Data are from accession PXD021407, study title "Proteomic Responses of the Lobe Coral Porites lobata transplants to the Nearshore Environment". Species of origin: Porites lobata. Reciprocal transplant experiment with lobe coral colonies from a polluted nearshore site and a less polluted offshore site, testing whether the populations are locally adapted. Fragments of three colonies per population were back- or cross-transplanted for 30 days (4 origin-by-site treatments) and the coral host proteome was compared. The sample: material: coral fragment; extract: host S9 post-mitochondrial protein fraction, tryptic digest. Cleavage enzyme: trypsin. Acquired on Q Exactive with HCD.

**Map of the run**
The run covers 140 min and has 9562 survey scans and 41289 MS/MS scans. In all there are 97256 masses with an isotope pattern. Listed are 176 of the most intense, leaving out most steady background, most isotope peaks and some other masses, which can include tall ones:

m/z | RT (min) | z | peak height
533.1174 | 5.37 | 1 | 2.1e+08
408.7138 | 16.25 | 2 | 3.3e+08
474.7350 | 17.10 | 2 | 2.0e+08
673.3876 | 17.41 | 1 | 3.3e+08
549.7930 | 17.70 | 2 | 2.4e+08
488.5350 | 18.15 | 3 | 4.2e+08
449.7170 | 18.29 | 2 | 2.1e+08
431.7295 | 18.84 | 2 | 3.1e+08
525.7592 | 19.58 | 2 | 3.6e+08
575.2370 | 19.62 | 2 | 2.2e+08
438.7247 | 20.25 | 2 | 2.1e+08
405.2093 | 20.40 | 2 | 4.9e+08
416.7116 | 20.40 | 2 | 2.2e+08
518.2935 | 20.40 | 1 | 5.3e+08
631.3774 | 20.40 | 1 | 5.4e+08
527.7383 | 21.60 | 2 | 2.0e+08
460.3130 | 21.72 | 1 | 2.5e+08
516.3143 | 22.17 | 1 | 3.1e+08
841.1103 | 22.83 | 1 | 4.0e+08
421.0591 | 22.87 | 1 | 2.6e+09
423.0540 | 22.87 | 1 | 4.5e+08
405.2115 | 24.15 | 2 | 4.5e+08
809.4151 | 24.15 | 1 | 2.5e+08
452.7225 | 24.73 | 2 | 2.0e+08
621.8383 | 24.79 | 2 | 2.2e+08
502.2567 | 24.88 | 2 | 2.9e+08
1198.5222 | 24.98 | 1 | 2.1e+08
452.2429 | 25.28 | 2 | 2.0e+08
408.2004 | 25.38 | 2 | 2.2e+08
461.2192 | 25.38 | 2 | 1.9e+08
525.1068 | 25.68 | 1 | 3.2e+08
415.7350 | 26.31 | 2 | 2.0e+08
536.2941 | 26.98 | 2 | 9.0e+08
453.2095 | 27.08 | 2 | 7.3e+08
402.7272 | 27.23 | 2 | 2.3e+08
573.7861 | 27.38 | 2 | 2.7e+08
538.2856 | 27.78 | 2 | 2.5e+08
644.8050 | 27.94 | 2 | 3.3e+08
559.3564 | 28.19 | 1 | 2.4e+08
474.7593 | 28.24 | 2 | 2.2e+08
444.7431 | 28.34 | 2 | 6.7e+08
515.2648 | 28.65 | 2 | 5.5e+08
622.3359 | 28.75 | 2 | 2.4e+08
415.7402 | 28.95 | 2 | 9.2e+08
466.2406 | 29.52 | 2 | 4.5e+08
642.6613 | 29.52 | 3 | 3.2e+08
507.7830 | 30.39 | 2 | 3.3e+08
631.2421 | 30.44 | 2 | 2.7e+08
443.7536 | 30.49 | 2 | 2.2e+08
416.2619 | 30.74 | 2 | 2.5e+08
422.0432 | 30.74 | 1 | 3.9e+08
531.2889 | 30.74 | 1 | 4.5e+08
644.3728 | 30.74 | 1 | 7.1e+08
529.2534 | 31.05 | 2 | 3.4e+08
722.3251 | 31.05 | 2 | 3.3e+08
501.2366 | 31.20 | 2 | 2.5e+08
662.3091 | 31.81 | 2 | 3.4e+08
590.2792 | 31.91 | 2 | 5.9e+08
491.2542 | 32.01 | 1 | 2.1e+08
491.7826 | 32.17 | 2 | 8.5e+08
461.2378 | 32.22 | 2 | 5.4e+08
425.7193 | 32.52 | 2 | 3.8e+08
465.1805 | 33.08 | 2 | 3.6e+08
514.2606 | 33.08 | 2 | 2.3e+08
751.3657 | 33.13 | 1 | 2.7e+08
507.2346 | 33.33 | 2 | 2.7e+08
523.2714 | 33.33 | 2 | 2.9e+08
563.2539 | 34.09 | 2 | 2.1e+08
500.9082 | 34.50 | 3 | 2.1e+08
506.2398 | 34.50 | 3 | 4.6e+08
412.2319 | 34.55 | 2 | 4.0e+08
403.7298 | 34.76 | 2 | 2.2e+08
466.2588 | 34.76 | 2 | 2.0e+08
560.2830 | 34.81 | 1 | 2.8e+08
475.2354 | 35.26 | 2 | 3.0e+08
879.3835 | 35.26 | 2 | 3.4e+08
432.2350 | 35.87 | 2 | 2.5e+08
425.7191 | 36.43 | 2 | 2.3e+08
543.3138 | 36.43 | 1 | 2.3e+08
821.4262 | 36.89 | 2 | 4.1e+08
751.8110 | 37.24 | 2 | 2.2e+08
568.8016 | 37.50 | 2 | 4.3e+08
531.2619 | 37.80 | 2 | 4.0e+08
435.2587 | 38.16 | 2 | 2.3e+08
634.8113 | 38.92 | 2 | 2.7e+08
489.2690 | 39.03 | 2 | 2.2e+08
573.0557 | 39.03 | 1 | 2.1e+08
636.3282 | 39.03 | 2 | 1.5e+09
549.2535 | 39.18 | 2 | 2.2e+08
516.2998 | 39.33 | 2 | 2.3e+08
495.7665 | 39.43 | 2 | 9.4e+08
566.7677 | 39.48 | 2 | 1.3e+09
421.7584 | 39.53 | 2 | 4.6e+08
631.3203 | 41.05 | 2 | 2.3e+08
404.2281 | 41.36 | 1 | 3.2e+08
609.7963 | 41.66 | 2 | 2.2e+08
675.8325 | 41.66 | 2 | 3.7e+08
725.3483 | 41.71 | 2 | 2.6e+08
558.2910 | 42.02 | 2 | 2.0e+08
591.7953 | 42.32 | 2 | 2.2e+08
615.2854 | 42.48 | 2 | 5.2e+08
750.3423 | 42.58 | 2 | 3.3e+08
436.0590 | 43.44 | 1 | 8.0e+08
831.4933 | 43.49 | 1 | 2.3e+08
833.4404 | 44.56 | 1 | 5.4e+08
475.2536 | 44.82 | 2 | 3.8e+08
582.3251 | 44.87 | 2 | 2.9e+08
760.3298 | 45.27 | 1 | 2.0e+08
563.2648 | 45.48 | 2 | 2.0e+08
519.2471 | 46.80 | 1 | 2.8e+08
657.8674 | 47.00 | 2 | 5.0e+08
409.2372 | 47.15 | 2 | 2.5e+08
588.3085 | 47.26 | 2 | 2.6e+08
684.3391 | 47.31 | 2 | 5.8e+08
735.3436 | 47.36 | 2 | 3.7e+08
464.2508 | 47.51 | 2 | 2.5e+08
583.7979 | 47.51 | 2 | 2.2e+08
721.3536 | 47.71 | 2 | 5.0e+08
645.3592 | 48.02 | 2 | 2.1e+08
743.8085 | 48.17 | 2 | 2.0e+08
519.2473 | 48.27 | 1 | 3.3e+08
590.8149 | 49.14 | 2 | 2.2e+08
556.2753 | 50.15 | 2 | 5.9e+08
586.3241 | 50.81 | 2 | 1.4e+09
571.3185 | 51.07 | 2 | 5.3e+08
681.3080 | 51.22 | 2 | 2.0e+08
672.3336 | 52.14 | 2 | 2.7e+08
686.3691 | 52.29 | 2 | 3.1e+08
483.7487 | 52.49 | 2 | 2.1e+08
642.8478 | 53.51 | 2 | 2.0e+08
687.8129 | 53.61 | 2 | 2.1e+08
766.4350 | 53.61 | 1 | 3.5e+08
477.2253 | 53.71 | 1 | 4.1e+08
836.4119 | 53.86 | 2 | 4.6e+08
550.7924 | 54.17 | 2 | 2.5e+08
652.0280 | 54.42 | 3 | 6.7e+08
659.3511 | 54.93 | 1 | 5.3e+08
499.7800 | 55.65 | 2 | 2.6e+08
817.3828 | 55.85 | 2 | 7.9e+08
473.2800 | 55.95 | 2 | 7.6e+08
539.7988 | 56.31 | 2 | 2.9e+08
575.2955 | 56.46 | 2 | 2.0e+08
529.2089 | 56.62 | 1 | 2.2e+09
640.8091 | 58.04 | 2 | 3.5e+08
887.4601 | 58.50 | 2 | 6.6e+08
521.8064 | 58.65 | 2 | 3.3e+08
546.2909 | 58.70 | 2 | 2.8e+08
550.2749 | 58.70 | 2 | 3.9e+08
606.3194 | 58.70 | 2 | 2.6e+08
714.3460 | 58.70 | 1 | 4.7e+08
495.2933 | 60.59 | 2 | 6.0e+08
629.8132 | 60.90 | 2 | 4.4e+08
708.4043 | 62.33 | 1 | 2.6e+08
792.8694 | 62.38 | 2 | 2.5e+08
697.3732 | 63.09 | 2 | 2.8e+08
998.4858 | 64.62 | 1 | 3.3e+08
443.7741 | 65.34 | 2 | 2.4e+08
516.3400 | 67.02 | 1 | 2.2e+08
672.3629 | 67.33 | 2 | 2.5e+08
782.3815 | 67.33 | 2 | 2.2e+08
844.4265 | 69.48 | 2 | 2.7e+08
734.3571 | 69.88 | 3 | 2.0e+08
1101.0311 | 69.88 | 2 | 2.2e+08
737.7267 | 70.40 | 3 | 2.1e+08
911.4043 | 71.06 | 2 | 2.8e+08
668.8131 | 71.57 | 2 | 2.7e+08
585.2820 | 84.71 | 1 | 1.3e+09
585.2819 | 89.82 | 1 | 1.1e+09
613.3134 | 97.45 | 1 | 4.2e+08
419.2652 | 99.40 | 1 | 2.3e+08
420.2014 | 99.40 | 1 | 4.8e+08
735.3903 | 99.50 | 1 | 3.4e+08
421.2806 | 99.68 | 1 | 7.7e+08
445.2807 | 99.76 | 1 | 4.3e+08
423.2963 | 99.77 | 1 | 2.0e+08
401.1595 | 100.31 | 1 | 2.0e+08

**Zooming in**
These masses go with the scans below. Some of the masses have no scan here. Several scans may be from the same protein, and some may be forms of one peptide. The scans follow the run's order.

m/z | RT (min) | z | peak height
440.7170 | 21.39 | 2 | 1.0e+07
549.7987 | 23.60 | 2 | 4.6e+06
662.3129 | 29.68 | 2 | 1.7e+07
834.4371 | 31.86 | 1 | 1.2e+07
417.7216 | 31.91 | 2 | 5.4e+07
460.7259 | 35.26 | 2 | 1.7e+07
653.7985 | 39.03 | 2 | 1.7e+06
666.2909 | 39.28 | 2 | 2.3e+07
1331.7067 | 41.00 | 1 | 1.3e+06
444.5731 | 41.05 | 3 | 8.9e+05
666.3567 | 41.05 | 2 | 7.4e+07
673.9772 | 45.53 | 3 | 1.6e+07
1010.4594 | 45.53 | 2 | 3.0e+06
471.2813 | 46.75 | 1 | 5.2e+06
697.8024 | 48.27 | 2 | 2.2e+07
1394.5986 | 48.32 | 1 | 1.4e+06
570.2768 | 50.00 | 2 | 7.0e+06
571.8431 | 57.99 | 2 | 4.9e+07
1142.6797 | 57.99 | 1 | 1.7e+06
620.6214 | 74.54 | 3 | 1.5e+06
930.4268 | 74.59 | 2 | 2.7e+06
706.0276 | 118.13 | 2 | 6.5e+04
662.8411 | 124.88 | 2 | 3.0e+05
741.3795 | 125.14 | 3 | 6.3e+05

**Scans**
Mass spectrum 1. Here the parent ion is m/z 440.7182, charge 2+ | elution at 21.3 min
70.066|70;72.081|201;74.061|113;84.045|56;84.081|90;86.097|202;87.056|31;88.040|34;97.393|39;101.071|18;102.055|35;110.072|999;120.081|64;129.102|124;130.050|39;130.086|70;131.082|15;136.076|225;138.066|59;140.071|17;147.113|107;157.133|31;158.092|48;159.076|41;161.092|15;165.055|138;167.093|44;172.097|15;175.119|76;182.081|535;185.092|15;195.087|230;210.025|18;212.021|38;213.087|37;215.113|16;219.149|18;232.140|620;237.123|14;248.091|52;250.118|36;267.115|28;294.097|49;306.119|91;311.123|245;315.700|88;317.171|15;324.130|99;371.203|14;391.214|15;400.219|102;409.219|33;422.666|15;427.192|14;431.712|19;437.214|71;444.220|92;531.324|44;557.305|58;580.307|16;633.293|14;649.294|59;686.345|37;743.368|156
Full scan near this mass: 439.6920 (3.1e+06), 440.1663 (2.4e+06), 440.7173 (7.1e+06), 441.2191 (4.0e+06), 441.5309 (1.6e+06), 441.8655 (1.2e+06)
Leading candidate: HGELPDGR
Assignment confidence: 0.99
Competing matches: none
Marked peaks: 70.066 imm. P, 84.045 imm. E-H2O, 86.097 imm. L/I, 88.040 imm. D, 102.055 imm. E, 110.072 imm. H, 158.092 y1-NH3, 167.093 a2, 175.119 y1, 185.092 internal PD-CO, 195.087 b2, 213.087 internal PD, 215.113 y2-NH3, 232.140 y2, 306.119 b3-H2O, 324.130 b3, 409.219 a4, 427.192 y4-NH3, 431.712 prec-H2O(2+), 437.214 b4, 444.220 y4, 557.305 y5, 649.294 b6, 686.345 y6, 743.368 y7

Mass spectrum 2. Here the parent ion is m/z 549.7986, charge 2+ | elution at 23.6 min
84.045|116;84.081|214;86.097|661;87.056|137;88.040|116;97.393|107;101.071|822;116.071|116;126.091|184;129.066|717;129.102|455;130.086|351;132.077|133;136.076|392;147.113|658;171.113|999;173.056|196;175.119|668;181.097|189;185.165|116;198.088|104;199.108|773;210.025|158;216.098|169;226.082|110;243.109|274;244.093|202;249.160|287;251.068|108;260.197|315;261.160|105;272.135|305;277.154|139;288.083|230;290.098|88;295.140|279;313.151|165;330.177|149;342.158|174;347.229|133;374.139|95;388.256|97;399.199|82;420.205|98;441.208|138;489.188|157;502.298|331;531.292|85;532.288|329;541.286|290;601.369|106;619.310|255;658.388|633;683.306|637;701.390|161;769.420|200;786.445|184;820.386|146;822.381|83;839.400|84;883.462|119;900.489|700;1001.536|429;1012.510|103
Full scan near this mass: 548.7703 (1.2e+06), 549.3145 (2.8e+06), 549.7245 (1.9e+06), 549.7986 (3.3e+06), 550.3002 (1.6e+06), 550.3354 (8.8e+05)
Leading candidate: unidentified

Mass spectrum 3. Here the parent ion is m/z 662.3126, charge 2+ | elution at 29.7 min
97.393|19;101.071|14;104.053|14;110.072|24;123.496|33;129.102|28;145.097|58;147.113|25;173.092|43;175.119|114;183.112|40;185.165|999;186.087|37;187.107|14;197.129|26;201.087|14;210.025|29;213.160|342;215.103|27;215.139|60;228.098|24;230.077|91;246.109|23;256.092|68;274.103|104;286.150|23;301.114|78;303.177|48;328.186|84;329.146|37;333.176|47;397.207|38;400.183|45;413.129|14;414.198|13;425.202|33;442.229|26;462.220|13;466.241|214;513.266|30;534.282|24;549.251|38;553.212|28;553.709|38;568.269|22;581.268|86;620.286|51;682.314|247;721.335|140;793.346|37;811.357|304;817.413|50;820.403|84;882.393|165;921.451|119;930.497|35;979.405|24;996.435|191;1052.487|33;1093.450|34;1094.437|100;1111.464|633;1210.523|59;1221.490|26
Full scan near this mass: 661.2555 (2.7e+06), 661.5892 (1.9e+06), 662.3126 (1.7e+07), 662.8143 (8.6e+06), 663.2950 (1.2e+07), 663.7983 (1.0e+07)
Leading candidate: IVDNAETDYQR
Assignment confidence: 0.99
Competing matches: none
Marked peaks: 101.071 imm. Q, 173.092 internal AE-CO, 175.119 y1, 185.165 a2, 186.087 internal NA, 187.107 internal VD-CO, 201.087 internal AE, 213.160 b2, 215.103 internal VD, 230.077 internal DN, 286.150 y2-NH3, 301.114 internal DNA, 303.177 y2, 328.186 b3, 329.146 internal VDN, 400.183 internal VDNA, 425.202 b4-NH3, 442.229 b4, 466.241 y3, 513.266 b5, 581.268 y4, 682.314 y5, 793.346 y6-H2O, 811.357 y6, 882.393 y7, 979.405 y8-NH3, 996.435 y8, 1093.450 y9-H2O, 1094.437 y9-NH3, 1111.464 y9, 1210.523 y10

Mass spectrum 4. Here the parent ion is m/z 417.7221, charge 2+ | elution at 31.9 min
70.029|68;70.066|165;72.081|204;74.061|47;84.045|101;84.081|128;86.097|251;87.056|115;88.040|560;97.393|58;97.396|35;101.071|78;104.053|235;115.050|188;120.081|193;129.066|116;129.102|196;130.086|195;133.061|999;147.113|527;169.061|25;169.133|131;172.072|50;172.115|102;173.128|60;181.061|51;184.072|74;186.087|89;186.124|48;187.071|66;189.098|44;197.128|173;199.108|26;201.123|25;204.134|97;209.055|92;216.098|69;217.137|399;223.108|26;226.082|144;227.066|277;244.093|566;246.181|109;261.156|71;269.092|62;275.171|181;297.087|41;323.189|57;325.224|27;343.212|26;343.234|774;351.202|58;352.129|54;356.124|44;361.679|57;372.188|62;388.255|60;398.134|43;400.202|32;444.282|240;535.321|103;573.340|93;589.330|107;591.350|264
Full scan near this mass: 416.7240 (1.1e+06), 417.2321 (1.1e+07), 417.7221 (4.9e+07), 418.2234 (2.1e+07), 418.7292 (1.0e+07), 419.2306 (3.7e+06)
Leading candidate: DQFTPVK
Assignment confidence: 0.90
Competing matches: none
Marked peaks: 70.066 imm. P, 72.081 imm. V, 74.061 imm. T, 84.045 imm. Q-NH3, 84.081 imm. K-NH3, 88.040 a1, 101.071 imm. Q, 120.081 imm. F, 129.102 y1-H2O, 130.086 y1-NH3, 147.113 y1, 169.133 internal PV-CO, 197.128 internal PV, 199.108 internal TP, 216.098 a2, 226.082 b2-H2O, 227.066 b2-NH3, 244.093 b2, 246.181 y2, 325.224 y3-H2O, 343.234 y3, 351.202 y6-H2O(2+), 444.282 y4, 573.340 y5-H2O, 591.350 y5

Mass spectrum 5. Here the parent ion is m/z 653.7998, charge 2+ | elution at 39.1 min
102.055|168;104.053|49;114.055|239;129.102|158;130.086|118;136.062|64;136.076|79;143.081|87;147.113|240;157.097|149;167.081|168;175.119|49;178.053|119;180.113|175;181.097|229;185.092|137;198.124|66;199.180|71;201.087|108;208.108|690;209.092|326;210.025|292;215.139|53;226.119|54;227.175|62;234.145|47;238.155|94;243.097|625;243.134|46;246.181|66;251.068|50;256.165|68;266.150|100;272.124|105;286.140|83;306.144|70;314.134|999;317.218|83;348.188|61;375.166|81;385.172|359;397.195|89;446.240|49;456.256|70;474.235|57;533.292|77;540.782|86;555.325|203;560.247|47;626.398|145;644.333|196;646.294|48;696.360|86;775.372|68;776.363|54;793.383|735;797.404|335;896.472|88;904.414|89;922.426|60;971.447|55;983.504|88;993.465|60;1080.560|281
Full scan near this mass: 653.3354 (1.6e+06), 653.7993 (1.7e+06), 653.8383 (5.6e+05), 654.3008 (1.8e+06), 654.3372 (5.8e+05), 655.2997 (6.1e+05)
Leading candidate: [Acetyl]-AEAAEPGSGFNSK
Assignment confidence: 0.99
Competing matches: none
Marked peaks: 102.055 imm. E, 114.055 b1, 129.102 y1-H2O, 130.086 y1-NH3, 147.113 y1, 234.145 y2, 243.097 b2, 272.124 internal EAA, 286.140 a3, 314.134 b3, 348.188 y3, 385.172 b4, 397.195 y8(2+), 560.247 internal PGSGFN, 775.372 y8-H2O, 776.363 y8-NH3, 793.383 y8, 904.414 y9-H2O, 922.426 y9, 993.465 y10

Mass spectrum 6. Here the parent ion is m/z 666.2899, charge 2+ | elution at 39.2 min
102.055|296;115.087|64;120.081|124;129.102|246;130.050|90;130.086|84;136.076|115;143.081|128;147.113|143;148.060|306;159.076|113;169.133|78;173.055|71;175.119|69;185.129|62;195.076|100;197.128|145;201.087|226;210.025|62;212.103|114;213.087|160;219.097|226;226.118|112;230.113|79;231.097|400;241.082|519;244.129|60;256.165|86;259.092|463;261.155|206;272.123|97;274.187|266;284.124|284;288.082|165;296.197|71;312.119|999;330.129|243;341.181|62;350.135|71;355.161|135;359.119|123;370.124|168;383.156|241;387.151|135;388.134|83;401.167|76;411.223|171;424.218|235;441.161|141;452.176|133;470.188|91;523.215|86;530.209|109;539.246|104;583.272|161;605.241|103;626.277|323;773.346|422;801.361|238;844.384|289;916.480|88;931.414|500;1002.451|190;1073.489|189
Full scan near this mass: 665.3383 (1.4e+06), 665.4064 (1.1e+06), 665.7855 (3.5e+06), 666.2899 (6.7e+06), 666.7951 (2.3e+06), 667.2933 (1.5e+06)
Leading candidate: EEAASAFSDYNK
Assignment confidence: 0.99
Competing matches: none
Marked peaks: 102.055 a1, 115.087 internal AA-CO, 120.081 imm. F, 129.102 y1-H2O, 130.086 y1-NH3, 136.076 imm. Y, 143.081 internal AA, 147.113 y1, 159.076 internal AS, 201.087 internal EA, 212.103 internal AAS-H2O, 230.113 internal AAS, 231.097 a2, 241.082 b2-H2O, 244.129 y2-NH3, 259.092 b2, 261.155 y2, 272.123 internal EAA, 312.119 b3-H2O, 330.129 b3, 350.135 internal FSD, 383.156 b4-H2O, 401.167 b4, 424.218 y3, 470.188 b5-H2O, 539.246 y4, 626.277 y5, 773.346 y6, 844.384 y7, 931.414 y8, 1002.451 y9, 1073.489 y10

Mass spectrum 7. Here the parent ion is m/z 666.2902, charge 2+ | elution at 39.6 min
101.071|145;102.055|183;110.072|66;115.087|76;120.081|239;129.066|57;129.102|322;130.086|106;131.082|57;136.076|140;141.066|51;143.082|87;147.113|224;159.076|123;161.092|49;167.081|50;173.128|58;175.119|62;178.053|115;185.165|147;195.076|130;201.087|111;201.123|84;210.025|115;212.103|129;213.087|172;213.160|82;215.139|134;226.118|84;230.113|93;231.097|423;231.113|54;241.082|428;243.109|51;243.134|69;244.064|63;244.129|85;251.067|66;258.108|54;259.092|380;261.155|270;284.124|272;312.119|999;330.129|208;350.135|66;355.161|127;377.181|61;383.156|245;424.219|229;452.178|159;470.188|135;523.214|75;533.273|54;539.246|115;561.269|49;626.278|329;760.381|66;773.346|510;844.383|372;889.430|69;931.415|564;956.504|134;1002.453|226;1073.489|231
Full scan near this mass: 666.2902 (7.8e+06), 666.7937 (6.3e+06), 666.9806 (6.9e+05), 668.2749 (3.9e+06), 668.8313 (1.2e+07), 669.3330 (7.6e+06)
The same precursor as scan 6 and at about the same time. Recurring here: scan 6's y3, y4, y5, y6, y7, y8, y9 and y10.
Leading candidate: EEAASAFSDYNK
Assignment confidence: 0.99
Competing matches: none
Marked peaks: 102.055 a1, 115.087 internal AA-CO, 120.081 imm. F, 129.102 y1-H2O, 130.086 y1-NH3, 131.082 internal AS-CO, 136.076 imm. Y, 141.066 internal AS-H2O, 143.082 internal AA, 147.113 y1, 159.076 internal AS, 201.087 internal EA, 212.103 internal AAS-H2O, 230.113 internal AAS, 231.097 a2, 241.082 b2-H2O, 244.129 y2-NH3, 259.092 b2, 261.155 y2, 312.119 b3-H2O, 330.129 b3, 350.135 internal FSD, 377.181 internal ASAF, 383.156 b4-H2O, 424.219 y3, 470.188 b5-H2O, 539.246 y4, 626.278 y5, 773.346 y6, 844.383 y7, 931.415 y8, 1002.453 y9, 1073.489 y10

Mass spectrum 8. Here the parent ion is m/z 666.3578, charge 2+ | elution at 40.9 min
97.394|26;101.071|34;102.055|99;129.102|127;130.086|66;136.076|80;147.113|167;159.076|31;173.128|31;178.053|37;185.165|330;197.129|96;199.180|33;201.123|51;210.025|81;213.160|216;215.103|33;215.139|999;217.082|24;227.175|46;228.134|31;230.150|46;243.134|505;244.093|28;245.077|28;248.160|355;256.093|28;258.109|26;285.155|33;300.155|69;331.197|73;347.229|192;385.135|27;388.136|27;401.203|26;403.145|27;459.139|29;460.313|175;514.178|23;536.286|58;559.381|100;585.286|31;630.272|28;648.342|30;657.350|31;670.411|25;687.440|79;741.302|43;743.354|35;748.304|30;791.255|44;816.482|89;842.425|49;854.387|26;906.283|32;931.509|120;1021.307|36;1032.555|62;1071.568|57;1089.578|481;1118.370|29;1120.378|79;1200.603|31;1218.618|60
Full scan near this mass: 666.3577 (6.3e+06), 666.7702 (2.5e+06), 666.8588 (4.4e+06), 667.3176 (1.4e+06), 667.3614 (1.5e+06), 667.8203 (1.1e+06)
Leading candidate: LEGTDEQVLVTK
Assignment confidence: 0.99
Competing matches: none
Marked peaks: 101.071 imm. Q, 102.055 imm. E, 129.102 y1-H2O, 130.086 y1-NH3, 147.113 y1, 159.076 internal GT, 173.128 internal VT-CO, 185.165 internal VL-CO, 201.123 internal VT, 213.160 internal VL, 215.139 a2, 217.082 internal TD, 228.134 internal QV, 230.150 y2-H2O, 243.134 b2, 245.077 internal DE, 248.160 y2, 258.109 internal EQ, 300.155 b3, 347.229 y3, 401.203 b4, 403.145 internal EGTD, 460.313 y4, 536.286 y10-H2O(2+), 559.381 y5, 657.350 prec-H2O(2+), 670.411 y6-NH3, 687.440 y6, 816.482 y7, 854.387 b8-H2O, 931.509 y8, 1032.555 y9, 1071.568 y10-H2O, 1089.578 y10, 1200.603 y11-H2O, 1218.618 y11

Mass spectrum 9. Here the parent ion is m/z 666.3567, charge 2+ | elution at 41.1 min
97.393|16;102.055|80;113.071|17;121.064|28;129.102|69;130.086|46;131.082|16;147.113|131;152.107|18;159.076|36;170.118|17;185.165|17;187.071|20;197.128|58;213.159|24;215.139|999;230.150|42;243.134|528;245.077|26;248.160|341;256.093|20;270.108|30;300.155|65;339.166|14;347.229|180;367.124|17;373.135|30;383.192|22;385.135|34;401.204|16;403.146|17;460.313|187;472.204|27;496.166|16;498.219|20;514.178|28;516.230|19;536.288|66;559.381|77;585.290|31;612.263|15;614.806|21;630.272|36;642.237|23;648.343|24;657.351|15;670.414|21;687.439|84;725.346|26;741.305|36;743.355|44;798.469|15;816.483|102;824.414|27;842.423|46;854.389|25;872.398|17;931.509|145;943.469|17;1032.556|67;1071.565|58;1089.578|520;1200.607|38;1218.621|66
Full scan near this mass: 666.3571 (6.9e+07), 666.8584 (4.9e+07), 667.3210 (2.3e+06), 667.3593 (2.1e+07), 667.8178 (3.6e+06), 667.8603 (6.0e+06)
The same precursor as scan 8 and at about the same time. Shared peaks include that scan's y4, y5, y6, y7, y8, y9, y10 and y11.
Leading candidate: LEGTDEQVLVTK
Assignment confidence: 0.99
Competing matches: none
Marked peaks: 102.055 imm. E, 129.102 y1-H2O, 130.086 y1-NH3, 131.082 internal GT-CO, 147.113 y1, 159.076 internal GT, 185.165 internal VL-CO, 187.071 internal EG, 213.159 internal VL, 215.139 a2, 230.150 y2-H2O, 243.134 b2, 245.077 internal DE, 248.160 y2, 300.155 b3, 347.229 y3, 373.135 internal DEQ, 383.192 b4-H2O, 401.204 b4, 403.146 internal EGTD, 460.313 y4, 472.204 internal DEQV, 498.219 b5-H2O, 516.230 b5, 536.288 y10-H2O(2+), 559.381 y5, 657.351 prec-H2O(2+), 670.414 y6-NH3, 687.439 y6, 798.469 y7-H2O, 816.483 y7, 854.389 b8-H2O, 872.398 b8, 931.509 y8, 1032.556 y9, 1071.565 y10-H2O, 1089.578 y10, 1200.607 y11-H2O, 1218.621 y11

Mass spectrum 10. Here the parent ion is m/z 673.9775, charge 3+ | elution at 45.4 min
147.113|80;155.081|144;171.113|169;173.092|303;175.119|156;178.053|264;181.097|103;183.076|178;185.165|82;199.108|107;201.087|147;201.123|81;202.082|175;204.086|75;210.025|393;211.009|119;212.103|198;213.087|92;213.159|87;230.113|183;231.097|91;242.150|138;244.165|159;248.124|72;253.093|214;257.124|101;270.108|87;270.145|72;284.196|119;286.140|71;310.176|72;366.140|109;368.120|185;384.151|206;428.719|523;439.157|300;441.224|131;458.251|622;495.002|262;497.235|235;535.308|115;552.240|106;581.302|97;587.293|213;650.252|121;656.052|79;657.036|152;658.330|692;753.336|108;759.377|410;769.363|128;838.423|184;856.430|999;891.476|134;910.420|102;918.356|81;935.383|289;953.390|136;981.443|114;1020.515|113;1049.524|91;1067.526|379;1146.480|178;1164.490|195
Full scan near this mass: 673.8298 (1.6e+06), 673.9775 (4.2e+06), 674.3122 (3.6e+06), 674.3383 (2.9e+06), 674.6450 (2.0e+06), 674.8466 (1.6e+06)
Leading candidate: EASNLADHDPNPTAEPWR
Assignment confidence: 0.99
Competing matches: none
Marked peaks: 171.113 internal PT-CO, 173.092 a2, 175.119 y1, 181.097 internal PT-H2O, 183.076 b2-H2O, 199.108 internal PT, 201.087 b2, 202.082 internal SN, 212.103 internal PN, 213.087 internal DP, 253.093 internal DH, 270.108 b3-H2O, 270.145 internal PTA, 368.120 internal DHD, 384.151 b4-H2O, 428.719 y7(2+), 439.157 internal ADHD, 441.224 y3-NH3, 458.251 y3, 497.235 b5-H2O, 587.293 y4, 658.330 y5, 753.336 y13(2+), 759.377 y6, 838.423 y7-H2O, 856.430 y7, 910.420 y16(2+), 935.383 b9-H2O, 953.390 b9, 1049.524 y9-H2O, 1067.526 y9, 1146.480 b11-H2O, 1164.490 b11

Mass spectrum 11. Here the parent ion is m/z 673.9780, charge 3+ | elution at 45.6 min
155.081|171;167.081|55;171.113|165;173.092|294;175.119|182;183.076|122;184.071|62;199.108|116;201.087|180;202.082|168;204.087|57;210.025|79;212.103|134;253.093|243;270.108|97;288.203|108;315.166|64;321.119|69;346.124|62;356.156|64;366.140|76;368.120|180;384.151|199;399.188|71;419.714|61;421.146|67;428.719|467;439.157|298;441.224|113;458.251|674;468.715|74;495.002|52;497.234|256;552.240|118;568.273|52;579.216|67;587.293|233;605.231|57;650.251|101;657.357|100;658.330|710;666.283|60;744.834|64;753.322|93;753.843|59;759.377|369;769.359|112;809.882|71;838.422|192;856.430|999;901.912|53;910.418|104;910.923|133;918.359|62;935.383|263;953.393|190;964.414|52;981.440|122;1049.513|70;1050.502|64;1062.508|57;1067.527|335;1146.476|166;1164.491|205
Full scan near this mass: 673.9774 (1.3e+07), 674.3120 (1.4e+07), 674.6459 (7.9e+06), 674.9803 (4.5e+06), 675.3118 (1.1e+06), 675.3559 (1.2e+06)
The same precursor as scan 10 and at about the same time. The peaks in common include that scan's y3, y4, y5, y6, y7, y7(2+), y9 and y16(2+).
Leading candidate: EASNLADHDPNPTAEPWR
Assignment confidence: 0.99
Competing matches: none
Marked peaks: 171.113 internal PT-CO, 173.092 a2, 175.119 y1, 183.076 b2-H2O, 184.071 internal SN-H2O, 199.108 internal PT, 201.087 b2, 202.082 internal SN, 212.103 internal PN, 253.093 internal DH, 270.108 b3-H2O, 315.166 internal SNL, 368.120 internal DHD, 384.151 b4-H2O, 399.188 internal PTAE, 419.714 y7-H2O(2+), 428.719 y7(2+), 439.157 internal ADHD, 441.224 y3-NH3, 458.251 y3, 497.234 b5-H2O, 568.273 b6-H2O, 587.293 y4, 658.330 y5, 744.834 y13-NH3(2+), 759.377 y6, 809.882 y14(2+), 838.422 y7-H2O, 856.430 y7, 901.912 y16-NH3(2+), 910.418 y16(2+), 910.923 y16(2+) 13C, 935.383 b9-H2O, 953.393 b9, 1049.513 y9-H2O, 1050.502 y9-NH3, 1067.527 y9, 1146.476 b11-H2O, 1164.491 b11

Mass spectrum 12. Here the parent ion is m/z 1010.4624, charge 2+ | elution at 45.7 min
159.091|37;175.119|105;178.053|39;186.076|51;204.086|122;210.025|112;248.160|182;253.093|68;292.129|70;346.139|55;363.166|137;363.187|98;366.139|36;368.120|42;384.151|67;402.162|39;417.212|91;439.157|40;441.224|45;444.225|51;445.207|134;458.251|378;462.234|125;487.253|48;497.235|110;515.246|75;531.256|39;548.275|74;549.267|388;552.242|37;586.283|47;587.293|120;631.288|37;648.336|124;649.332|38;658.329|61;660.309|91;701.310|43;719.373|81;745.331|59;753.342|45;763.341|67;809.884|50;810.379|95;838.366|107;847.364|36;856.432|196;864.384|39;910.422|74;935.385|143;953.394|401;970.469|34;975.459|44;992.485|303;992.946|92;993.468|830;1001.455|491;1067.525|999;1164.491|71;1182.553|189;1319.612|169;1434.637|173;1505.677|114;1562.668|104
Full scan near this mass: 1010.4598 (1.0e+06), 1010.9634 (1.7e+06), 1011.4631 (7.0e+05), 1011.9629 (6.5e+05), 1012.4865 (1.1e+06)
Same neutral mass as scan 10, at another charge and at about the same time. Recurring here: that scan's y1, y3, y4, y5, y7, y9, y13(2+) and y16(2+).
Leading candidate: EASNLADHDPNPTAEPWR
Assignment confidence: 0.99
Competing matches: none
Marked peaks: 159.091 imm. W, 175.119 y1, 253.093 internal DH, 368.120 internal DHD, 384.151 b4-H2O, 402.162 b4, 439.157 internal ADHD, 441.224 y3-NH3, 458.251 y3, 487.253 a5, 497.235 b5-H2O, 515.246 b5, 586.283 b6, 587.293 y4, 658.329 y5, 660.309 y11(2+), 701.310 b7, 753.342 y13(2+), 809.884 y14(2+), 810.379 a8, 838.366 b8, 856.432 y7, 910.422 y16(2+), 935.385 b9-H2O, 953.394 b9, 970.469 y8, 1001.455 prec-H2O(2+), 1067.525 y9, 1164.491 b11, 1182.553 y10, 1319.612 y11, 1434.637 y12, 1505.677 y13, 1562.668 b15

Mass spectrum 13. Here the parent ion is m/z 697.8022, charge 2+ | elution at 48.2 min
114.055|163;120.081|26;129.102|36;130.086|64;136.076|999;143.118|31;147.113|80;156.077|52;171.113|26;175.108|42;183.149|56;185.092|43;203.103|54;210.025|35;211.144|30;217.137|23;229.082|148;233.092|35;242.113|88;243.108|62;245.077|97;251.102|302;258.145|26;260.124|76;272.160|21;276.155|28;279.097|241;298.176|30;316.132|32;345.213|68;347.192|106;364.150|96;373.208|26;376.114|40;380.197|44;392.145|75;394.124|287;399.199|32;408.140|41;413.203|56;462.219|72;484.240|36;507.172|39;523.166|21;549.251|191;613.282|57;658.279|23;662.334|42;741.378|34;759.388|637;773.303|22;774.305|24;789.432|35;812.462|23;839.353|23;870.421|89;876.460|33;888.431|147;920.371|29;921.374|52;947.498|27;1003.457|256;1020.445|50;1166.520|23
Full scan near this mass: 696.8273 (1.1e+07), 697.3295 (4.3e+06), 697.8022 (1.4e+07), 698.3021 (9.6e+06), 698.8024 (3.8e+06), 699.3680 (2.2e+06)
Leading candidate: [Acetyl]-ADYDEPISDAEK
Assignment confidence: 0.99
Competing matches: none
Marked peaks: 114.055 b1, 129.102 y1-H2O, 130.086 y1-NH3, 136.076 imm. Y, 147.113 y1, 183.149 internal PI-CO, 211.144 internal PI, 229.082 b2, 245.077 internal DE, 251.102 internal DY-CO, 258.145 y2-H2O, 276.155 y2, 279.097 internal DY, 298.176 internal PIS, 347.192 y3, 364.150 a3, 380.197 y7(2+), 392.145 b3, 394.124 internal DYD, 408.140 internal YDE, 413.203 internal PISD, 462.219 y4, 484.240 internal PISDA, 507.172 b4, 523.166 internal DYDE, 549.251 y5, 613.282 internal PISDAE, 662.334 y6, 741.378 y7-H2O, 759.388 y7, 870.421 y8-H2O, 888.431 y8, 1003.457 y9, 1166.520 y10

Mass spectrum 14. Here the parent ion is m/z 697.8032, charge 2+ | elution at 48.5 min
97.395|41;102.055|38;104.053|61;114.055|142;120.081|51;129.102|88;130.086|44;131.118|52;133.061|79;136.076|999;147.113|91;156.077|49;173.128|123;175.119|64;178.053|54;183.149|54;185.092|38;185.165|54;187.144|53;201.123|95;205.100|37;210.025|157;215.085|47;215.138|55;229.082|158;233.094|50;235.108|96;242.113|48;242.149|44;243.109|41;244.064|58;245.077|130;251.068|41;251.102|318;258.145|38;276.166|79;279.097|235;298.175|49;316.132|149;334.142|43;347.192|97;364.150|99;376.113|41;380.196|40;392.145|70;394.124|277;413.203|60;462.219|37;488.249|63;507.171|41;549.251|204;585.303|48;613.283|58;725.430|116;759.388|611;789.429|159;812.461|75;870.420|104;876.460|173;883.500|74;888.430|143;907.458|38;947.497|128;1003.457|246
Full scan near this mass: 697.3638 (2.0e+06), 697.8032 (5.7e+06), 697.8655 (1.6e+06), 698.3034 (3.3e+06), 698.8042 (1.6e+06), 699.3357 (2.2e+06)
The same precursor as scan 13 and at about the same time. The peaks in common include scan 13's y1, y3, y4, y5, y7, y7(2+), y8 and y9.
Leading candidate: [Acetyl]-ADYDEPISDAEK
Assignment confidence: 0.99
Competing matches: none
Marked peaks: 102.055 imm. E, 114.055 b1, 129.102 y1-H2O, 130.086 y1-NH3, 136.076 imm. Y, 147.113 y1, 173.128 internal IS-CO, 201.123 internal IS, 229.082 b2, 245.077 internal DE, 251.102 internal DY-CO, 258.145 y2-H2O, 279.097 internal DY, 298.175 internal PIS, 347.192 y3, 364.150 a3, 380.196 y7(2+), 392.145 b3, 394.124 internal DYD, 413.203 internal PISD, 462.219 y4, 507.171 b4, 549.251 y5, 613.283 internal PISDAE, 759.388 y7, 870.420 y8-H2O, 888.430 y8, 1003.457 y9

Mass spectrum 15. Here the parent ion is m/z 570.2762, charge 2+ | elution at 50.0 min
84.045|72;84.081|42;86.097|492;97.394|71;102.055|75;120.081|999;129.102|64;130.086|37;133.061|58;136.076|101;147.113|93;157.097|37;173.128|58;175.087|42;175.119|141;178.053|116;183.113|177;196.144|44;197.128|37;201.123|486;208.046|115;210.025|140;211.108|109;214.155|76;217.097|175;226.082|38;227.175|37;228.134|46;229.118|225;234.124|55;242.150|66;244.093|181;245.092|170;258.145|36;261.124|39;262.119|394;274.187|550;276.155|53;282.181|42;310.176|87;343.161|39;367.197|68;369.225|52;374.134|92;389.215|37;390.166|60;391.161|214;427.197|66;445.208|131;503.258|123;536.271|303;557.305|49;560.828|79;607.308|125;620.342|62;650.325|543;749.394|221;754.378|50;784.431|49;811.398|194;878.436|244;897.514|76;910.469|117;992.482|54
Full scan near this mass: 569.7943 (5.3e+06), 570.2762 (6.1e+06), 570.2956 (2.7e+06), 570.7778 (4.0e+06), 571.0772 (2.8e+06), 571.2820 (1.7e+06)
Leading candidate: FNEVFNDVR
Assignment confidence: 0.99
Competing matches: none
Marked peaks: 84.045 imm. E-H2O, 102.055 imm. E, 120.081 imm. F, 175.119 y1, 201.123 internal EV-CO, 211.108 internal EV-H2O, 226.082 internal NE-H2O, 229.118 internal EV, 234.124 a2, 244.093 internal NE, 245.092 b2-NH3, 262.119 b2, 274.187 y2, 343.161 internal NEV, 374.134 b3-NH3, 389.215 y3, 391.161 b3, 503.258 y4, 650.325 y5, 749.394 y6, 878.436 y7, 992.482 y8

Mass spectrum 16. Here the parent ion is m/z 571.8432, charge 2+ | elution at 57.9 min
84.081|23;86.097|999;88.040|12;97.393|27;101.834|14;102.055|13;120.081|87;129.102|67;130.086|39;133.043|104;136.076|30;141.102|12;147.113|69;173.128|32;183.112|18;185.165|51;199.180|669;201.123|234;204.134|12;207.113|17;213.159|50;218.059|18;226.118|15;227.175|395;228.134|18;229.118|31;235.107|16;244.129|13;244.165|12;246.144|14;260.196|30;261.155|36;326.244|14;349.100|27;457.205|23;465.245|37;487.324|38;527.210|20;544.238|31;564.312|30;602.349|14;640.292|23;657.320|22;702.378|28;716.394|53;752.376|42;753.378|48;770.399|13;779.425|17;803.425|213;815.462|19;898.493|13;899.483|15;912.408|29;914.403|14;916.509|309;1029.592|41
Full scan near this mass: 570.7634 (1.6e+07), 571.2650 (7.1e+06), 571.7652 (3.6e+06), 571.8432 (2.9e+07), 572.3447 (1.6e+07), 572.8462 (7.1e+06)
Leading candidate: ILLSNDNLLK
Assignment confidence: 0.99
Competing matches: none
Marked peaks: 84.081 imm. K-NH3, 86.097 imm. L/I, 88.040 imm. D, 129.102 y1-H2O, 130.086 y1-NH3, 147.113 y1, 173.128 internal LS-CO, 183.112 internal LS-H2O, 199.180 a2, 201.123 internal LS, 227.175 b2, 228.134 internal NL, 260.196 y2, 457.205 internal NDNL, 487.324 y4, 602.349 y5, 716.394 y6, 753.378 b7-NH3, 770.399 b7, 803.425 y7, 898.493 y8-H2O, 899.483 y8-NH3, 916.509 y8, 1029.592 y9
Likely also present: DLC[Carbamidomethyl]GMVGFNK (2+), giving 229.118 b2, 261.155 y2, 465.245 y4, 564.312 y5, 752.376 y7, 912.408 y8

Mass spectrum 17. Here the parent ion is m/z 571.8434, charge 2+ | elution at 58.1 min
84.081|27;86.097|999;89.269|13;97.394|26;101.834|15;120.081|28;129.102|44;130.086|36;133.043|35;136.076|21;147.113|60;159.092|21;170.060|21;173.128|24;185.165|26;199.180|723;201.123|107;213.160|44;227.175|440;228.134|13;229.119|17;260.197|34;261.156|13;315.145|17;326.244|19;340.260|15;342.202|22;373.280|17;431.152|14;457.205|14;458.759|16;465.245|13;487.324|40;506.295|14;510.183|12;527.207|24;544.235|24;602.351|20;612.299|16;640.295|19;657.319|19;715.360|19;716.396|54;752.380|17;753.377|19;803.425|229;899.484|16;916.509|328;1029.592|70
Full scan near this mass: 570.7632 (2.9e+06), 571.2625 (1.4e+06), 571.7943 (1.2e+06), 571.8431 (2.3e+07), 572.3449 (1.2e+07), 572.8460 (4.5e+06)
Same precursor as scan 16 and at about the same time. Recurring here: that scan's y1, y2, y4, y5, y6, y7, y8 and y9.
Leading candidate: ILLSNDNLLK
Assignment confidence: 0.99
Competing matches: none
Marked peaks: 84.081 imm. K-NH3, 86.097 imm. L/I, 129.102 y1-H2O, 130.086 y1-NH3, 147.113 y1, 173.128 internal LS-CO, 199.180 a2, 201.123 internal LS, 227.175 b2, 228.134 internal NL, 260.197 y2, 340.260 b3, 373.280 y3, 431.152 internal SNDN, 457.205 internal NDNL, 458.759 y8(2+), 487.324 y4, 506.295 y9-H2O(2+), 602.351 y5, 716.396 y6, 753.377 b7-NH3, 803.425 y7, 899.484 y8-NH3, 916.509 y8, 1029.592 y9

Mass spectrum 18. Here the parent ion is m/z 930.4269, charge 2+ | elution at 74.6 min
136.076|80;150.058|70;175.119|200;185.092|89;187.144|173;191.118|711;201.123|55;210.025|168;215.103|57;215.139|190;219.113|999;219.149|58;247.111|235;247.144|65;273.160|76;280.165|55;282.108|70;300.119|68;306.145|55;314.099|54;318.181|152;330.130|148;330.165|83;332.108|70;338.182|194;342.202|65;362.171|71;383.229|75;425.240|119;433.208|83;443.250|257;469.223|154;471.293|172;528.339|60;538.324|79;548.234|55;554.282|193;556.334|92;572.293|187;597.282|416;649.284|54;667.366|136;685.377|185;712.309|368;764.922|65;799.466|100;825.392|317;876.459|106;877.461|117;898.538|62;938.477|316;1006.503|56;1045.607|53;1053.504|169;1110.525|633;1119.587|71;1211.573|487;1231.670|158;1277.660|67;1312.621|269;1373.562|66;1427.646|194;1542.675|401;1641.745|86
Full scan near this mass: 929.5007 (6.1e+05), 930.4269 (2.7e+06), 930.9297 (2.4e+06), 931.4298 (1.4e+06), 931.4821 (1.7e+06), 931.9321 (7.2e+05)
Leading candidate: AFVDDTTGDLLDQMYR
Assignment confidence: 0.99
Competing matches: none
Marked peaks: 136.076 imm. Y, 175.119 y1, 191.118 a2, 215.103 internal VD, 219.113 b2, 219.149 internal FV-CO, 247.144 internal FV, 314.099 internal DDT-H2O, 318.181 b3, 330.130 internal VDD, 332.108 internal DDT, 338.182 y2, 342.202 internal DLL, 362.171 internal FVD, 433.208 b4, 469.223 y3, 548.234 b5, 597.282 y4, 649.284 b6, 712.309 y5, 825.392 y6, 938.477 y7, 1053.504 y8, 1110.525 y9, 1211.573 y10, 1312.621 y11, 1427.646 y12, 1542.675 y13, 1641.745 y14

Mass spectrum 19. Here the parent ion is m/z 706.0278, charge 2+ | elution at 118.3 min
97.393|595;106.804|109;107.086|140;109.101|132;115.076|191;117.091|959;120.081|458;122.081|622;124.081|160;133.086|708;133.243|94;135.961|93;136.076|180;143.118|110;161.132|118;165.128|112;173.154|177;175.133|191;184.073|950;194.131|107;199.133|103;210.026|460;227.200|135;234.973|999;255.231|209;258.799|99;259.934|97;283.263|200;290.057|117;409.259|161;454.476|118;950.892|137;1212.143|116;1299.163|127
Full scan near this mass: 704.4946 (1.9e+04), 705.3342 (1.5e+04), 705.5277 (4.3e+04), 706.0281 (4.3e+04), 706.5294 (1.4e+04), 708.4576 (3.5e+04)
Leading candidate: unidentified

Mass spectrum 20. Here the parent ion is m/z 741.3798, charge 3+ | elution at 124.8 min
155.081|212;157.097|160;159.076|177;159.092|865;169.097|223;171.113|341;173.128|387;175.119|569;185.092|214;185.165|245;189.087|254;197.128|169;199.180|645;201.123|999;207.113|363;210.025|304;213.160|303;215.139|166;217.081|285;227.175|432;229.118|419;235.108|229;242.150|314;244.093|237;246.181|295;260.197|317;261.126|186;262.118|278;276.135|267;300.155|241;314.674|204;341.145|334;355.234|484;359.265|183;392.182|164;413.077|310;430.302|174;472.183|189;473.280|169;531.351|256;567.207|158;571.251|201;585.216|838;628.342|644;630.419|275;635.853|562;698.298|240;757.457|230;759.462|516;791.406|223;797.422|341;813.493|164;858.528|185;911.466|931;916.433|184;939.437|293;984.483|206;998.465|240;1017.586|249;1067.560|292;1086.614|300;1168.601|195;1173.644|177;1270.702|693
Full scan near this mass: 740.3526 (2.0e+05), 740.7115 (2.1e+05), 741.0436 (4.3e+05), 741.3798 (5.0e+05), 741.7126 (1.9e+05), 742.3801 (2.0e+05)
Leading candidate: SEWSVSFQPSGGNVEVTGILK isolated at M+1
Assignment confidence: 0.99
Competing matches: none
Marked peaks: 159.092 imm. W, 189.087 a2, 217.081 b2, 260.197 y2, 430.302 y4, 472.183 b4-H2O, 531.351 y5, 571.251 b5-H2O, 630.419 y6, 635.853 y13(2+), 759.462 y7, 858.528 y8, 1086.614 y11, 1173.644 y12, 1270.702 y13

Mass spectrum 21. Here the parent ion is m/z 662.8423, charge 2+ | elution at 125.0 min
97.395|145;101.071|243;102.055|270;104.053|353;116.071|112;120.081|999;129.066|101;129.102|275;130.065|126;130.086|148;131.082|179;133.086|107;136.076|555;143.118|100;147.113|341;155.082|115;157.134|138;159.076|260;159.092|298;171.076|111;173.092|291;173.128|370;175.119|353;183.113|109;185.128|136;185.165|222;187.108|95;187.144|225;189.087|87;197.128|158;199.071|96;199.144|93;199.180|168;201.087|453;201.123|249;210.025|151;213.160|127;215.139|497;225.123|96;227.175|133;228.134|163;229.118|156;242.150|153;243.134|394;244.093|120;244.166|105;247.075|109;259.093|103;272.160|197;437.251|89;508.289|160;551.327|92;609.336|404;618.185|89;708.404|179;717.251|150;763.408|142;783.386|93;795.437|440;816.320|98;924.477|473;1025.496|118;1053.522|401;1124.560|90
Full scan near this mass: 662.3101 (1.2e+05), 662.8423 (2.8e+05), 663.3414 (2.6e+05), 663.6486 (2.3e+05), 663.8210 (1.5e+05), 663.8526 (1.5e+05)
Leading candidate: SAIEESVTAYVR
Assignment confidence: 0.99
Competing matches: none
Marked peaks: 102.055 imm. E, 131.082 a2, 136.076 imm. Y, 159.076 b2, 175.119 y1, 244.166 a3, 272.160 b3, 437.251 y3, 508.289 y4, 609.336 y5, 708.404 y6, 795.437 y7, 924.477 y8, 1053.522 y9

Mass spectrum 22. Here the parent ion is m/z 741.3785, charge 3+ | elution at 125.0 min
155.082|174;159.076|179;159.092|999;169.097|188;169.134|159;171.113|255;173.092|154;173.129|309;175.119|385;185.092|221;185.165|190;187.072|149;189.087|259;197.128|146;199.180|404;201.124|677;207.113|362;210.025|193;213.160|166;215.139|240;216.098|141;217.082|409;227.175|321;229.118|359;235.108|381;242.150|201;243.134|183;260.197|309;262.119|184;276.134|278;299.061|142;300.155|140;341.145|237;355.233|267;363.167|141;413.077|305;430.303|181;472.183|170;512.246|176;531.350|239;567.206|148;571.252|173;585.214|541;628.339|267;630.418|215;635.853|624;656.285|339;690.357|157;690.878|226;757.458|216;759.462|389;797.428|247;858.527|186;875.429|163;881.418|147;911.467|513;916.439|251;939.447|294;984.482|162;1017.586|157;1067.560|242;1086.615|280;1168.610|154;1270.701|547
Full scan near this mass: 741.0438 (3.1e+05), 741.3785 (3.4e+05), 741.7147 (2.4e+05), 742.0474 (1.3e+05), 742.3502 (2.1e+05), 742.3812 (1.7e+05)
Leading candidate: SEWSVSFQPSGGNVEVTGILK isolated at M+1
Assignment confidence: 0.99
Competing matches: none
Marked peaks: 159.092 imm. W, 189.087 a2, 217.082 b2, 260.197 y2, 363.167 internal SFQ, 430.303 y4, 472.183 b4-H2O, 512.246 internal PSGGNV, 531.350 y5, 571.252 b5-H2O, 630.418 y6, 635.853 y13(2+), 690.878 y14-H2O(2+), 759.462 y7, 858.527 y8, 1086.615 y11, 1270.701 y13

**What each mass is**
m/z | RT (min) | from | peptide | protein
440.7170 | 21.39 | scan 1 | HGELPDGR | F-actin-capping protein subunit alpha (A0ABN8S083)
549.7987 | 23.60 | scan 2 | not assigned | -
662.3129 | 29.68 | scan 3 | IVDNAETDYQR | F-actin-capping protein subunit alpha (A0ABN8S083)
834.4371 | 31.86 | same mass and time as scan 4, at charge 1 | DQFTPVK | F-actin-capping protein subunit alpha (A0ABN8S083)
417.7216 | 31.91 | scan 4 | DQFTPVK | F-actin-capping protein subunit alpha (A0ABN8S083)
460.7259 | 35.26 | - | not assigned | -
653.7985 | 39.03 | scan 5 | [Acetyl]-AEAAEPGSGFNSK | Tumor necrosis factor alpha-induced protein 8-like protein (A0ABN8N5E0)
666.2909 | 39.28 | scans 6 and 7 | EEAASAFSDYNK | F-actin-capping protein subunit alpha (A0ABN8S083)
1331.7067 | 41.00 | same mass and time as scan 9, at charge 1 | LEGTDEQVLVTK | F-actin-capping protein subunit alpha (A0ABN8S083)
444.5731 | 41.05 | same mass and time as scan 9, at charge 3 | LEGTDEQVLVTK | F-actin-capping protein subunit alpha (A0ABN8S083)
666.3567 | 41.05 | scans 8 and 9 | LEGTDEQVLVTK | F-actin-capping protein subunit alpha (A0ABN8S083)
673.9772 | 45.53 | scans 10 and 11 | EASNLADHDPNPTAEPWR | F-actin-capping protein subunit alpha (A0ABN8S083)
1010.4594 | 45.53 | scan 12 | EASNLADHDPNPTAEPWR | F-actin-capping protein subunit alpha (A0ABN8S083)
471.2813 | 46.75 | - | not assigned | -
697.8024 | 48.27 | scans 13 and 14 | [Acetyl]-ADYDEPISDAEK | F-actin-capping protein subunit alpha (A0ABN8S083)
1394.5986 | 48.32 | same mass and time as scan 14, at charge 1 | [Acetyl]-ADYDEPISDAEK | F-actin-capping protein subunit alpha (A0ABN8S083)
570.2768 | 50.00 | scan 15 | FNEVFNDVR | F-actin-capping protein subunit alpha (A0ABN8S083)
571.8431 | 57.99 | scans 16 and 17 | ILLSNDNLLK | F-actin-capping protein subunit alpha (A0ABN8S083)
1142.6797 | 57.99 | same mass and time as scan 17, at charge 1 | ILLSNDNLLK | F-actin-capping protein subunit alpha (A0ABN8S083)
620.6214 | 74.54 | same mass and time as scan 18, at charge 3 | AFVDDTTGDLLDQMYR | Tumor necrosis factor alpha-induced protein 8-like protein (A0ABN8N5E0)
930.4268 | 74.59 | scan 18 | AFVDDTTGDLLDQMYR | Tumor necrosis factor alpha-induced protein 8-like protein (A0ABN8N5E0)
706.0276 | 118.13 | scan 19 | not assigned | -
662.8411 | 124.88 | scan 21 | SAIEESVTAYVR | F-actin-capping protein subunit alpha (A0ABN8S083)
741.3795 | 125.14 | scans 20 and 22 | SEWSVSFQPSGGNVEVTGILK isolated at M+1 | F-actin-capping protein subunit alpha (A0ABN8S083)

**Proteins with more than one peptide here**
- Scans 1, 3, 4, 6, 7, 8, 9, 10, 11, 12, 13, 14, 15, 16, 17, 20, 21 and 22: 11 peptides of F-actin-capping protein subunit alpha (PLOB_00029672, A0ABN8S083). These scans cover residues 2-13, 29-86, 104-133, 175-195 and 233-243 of its 288 residues.
- Scans 5 and 18: 2 peptides of Tumor necrosis factor alpha-induced protein 8-like protein (PLOB_00047994, A0ABN8N5E0). These scans cover residues 2-14 and 36-51 of its 349 residues.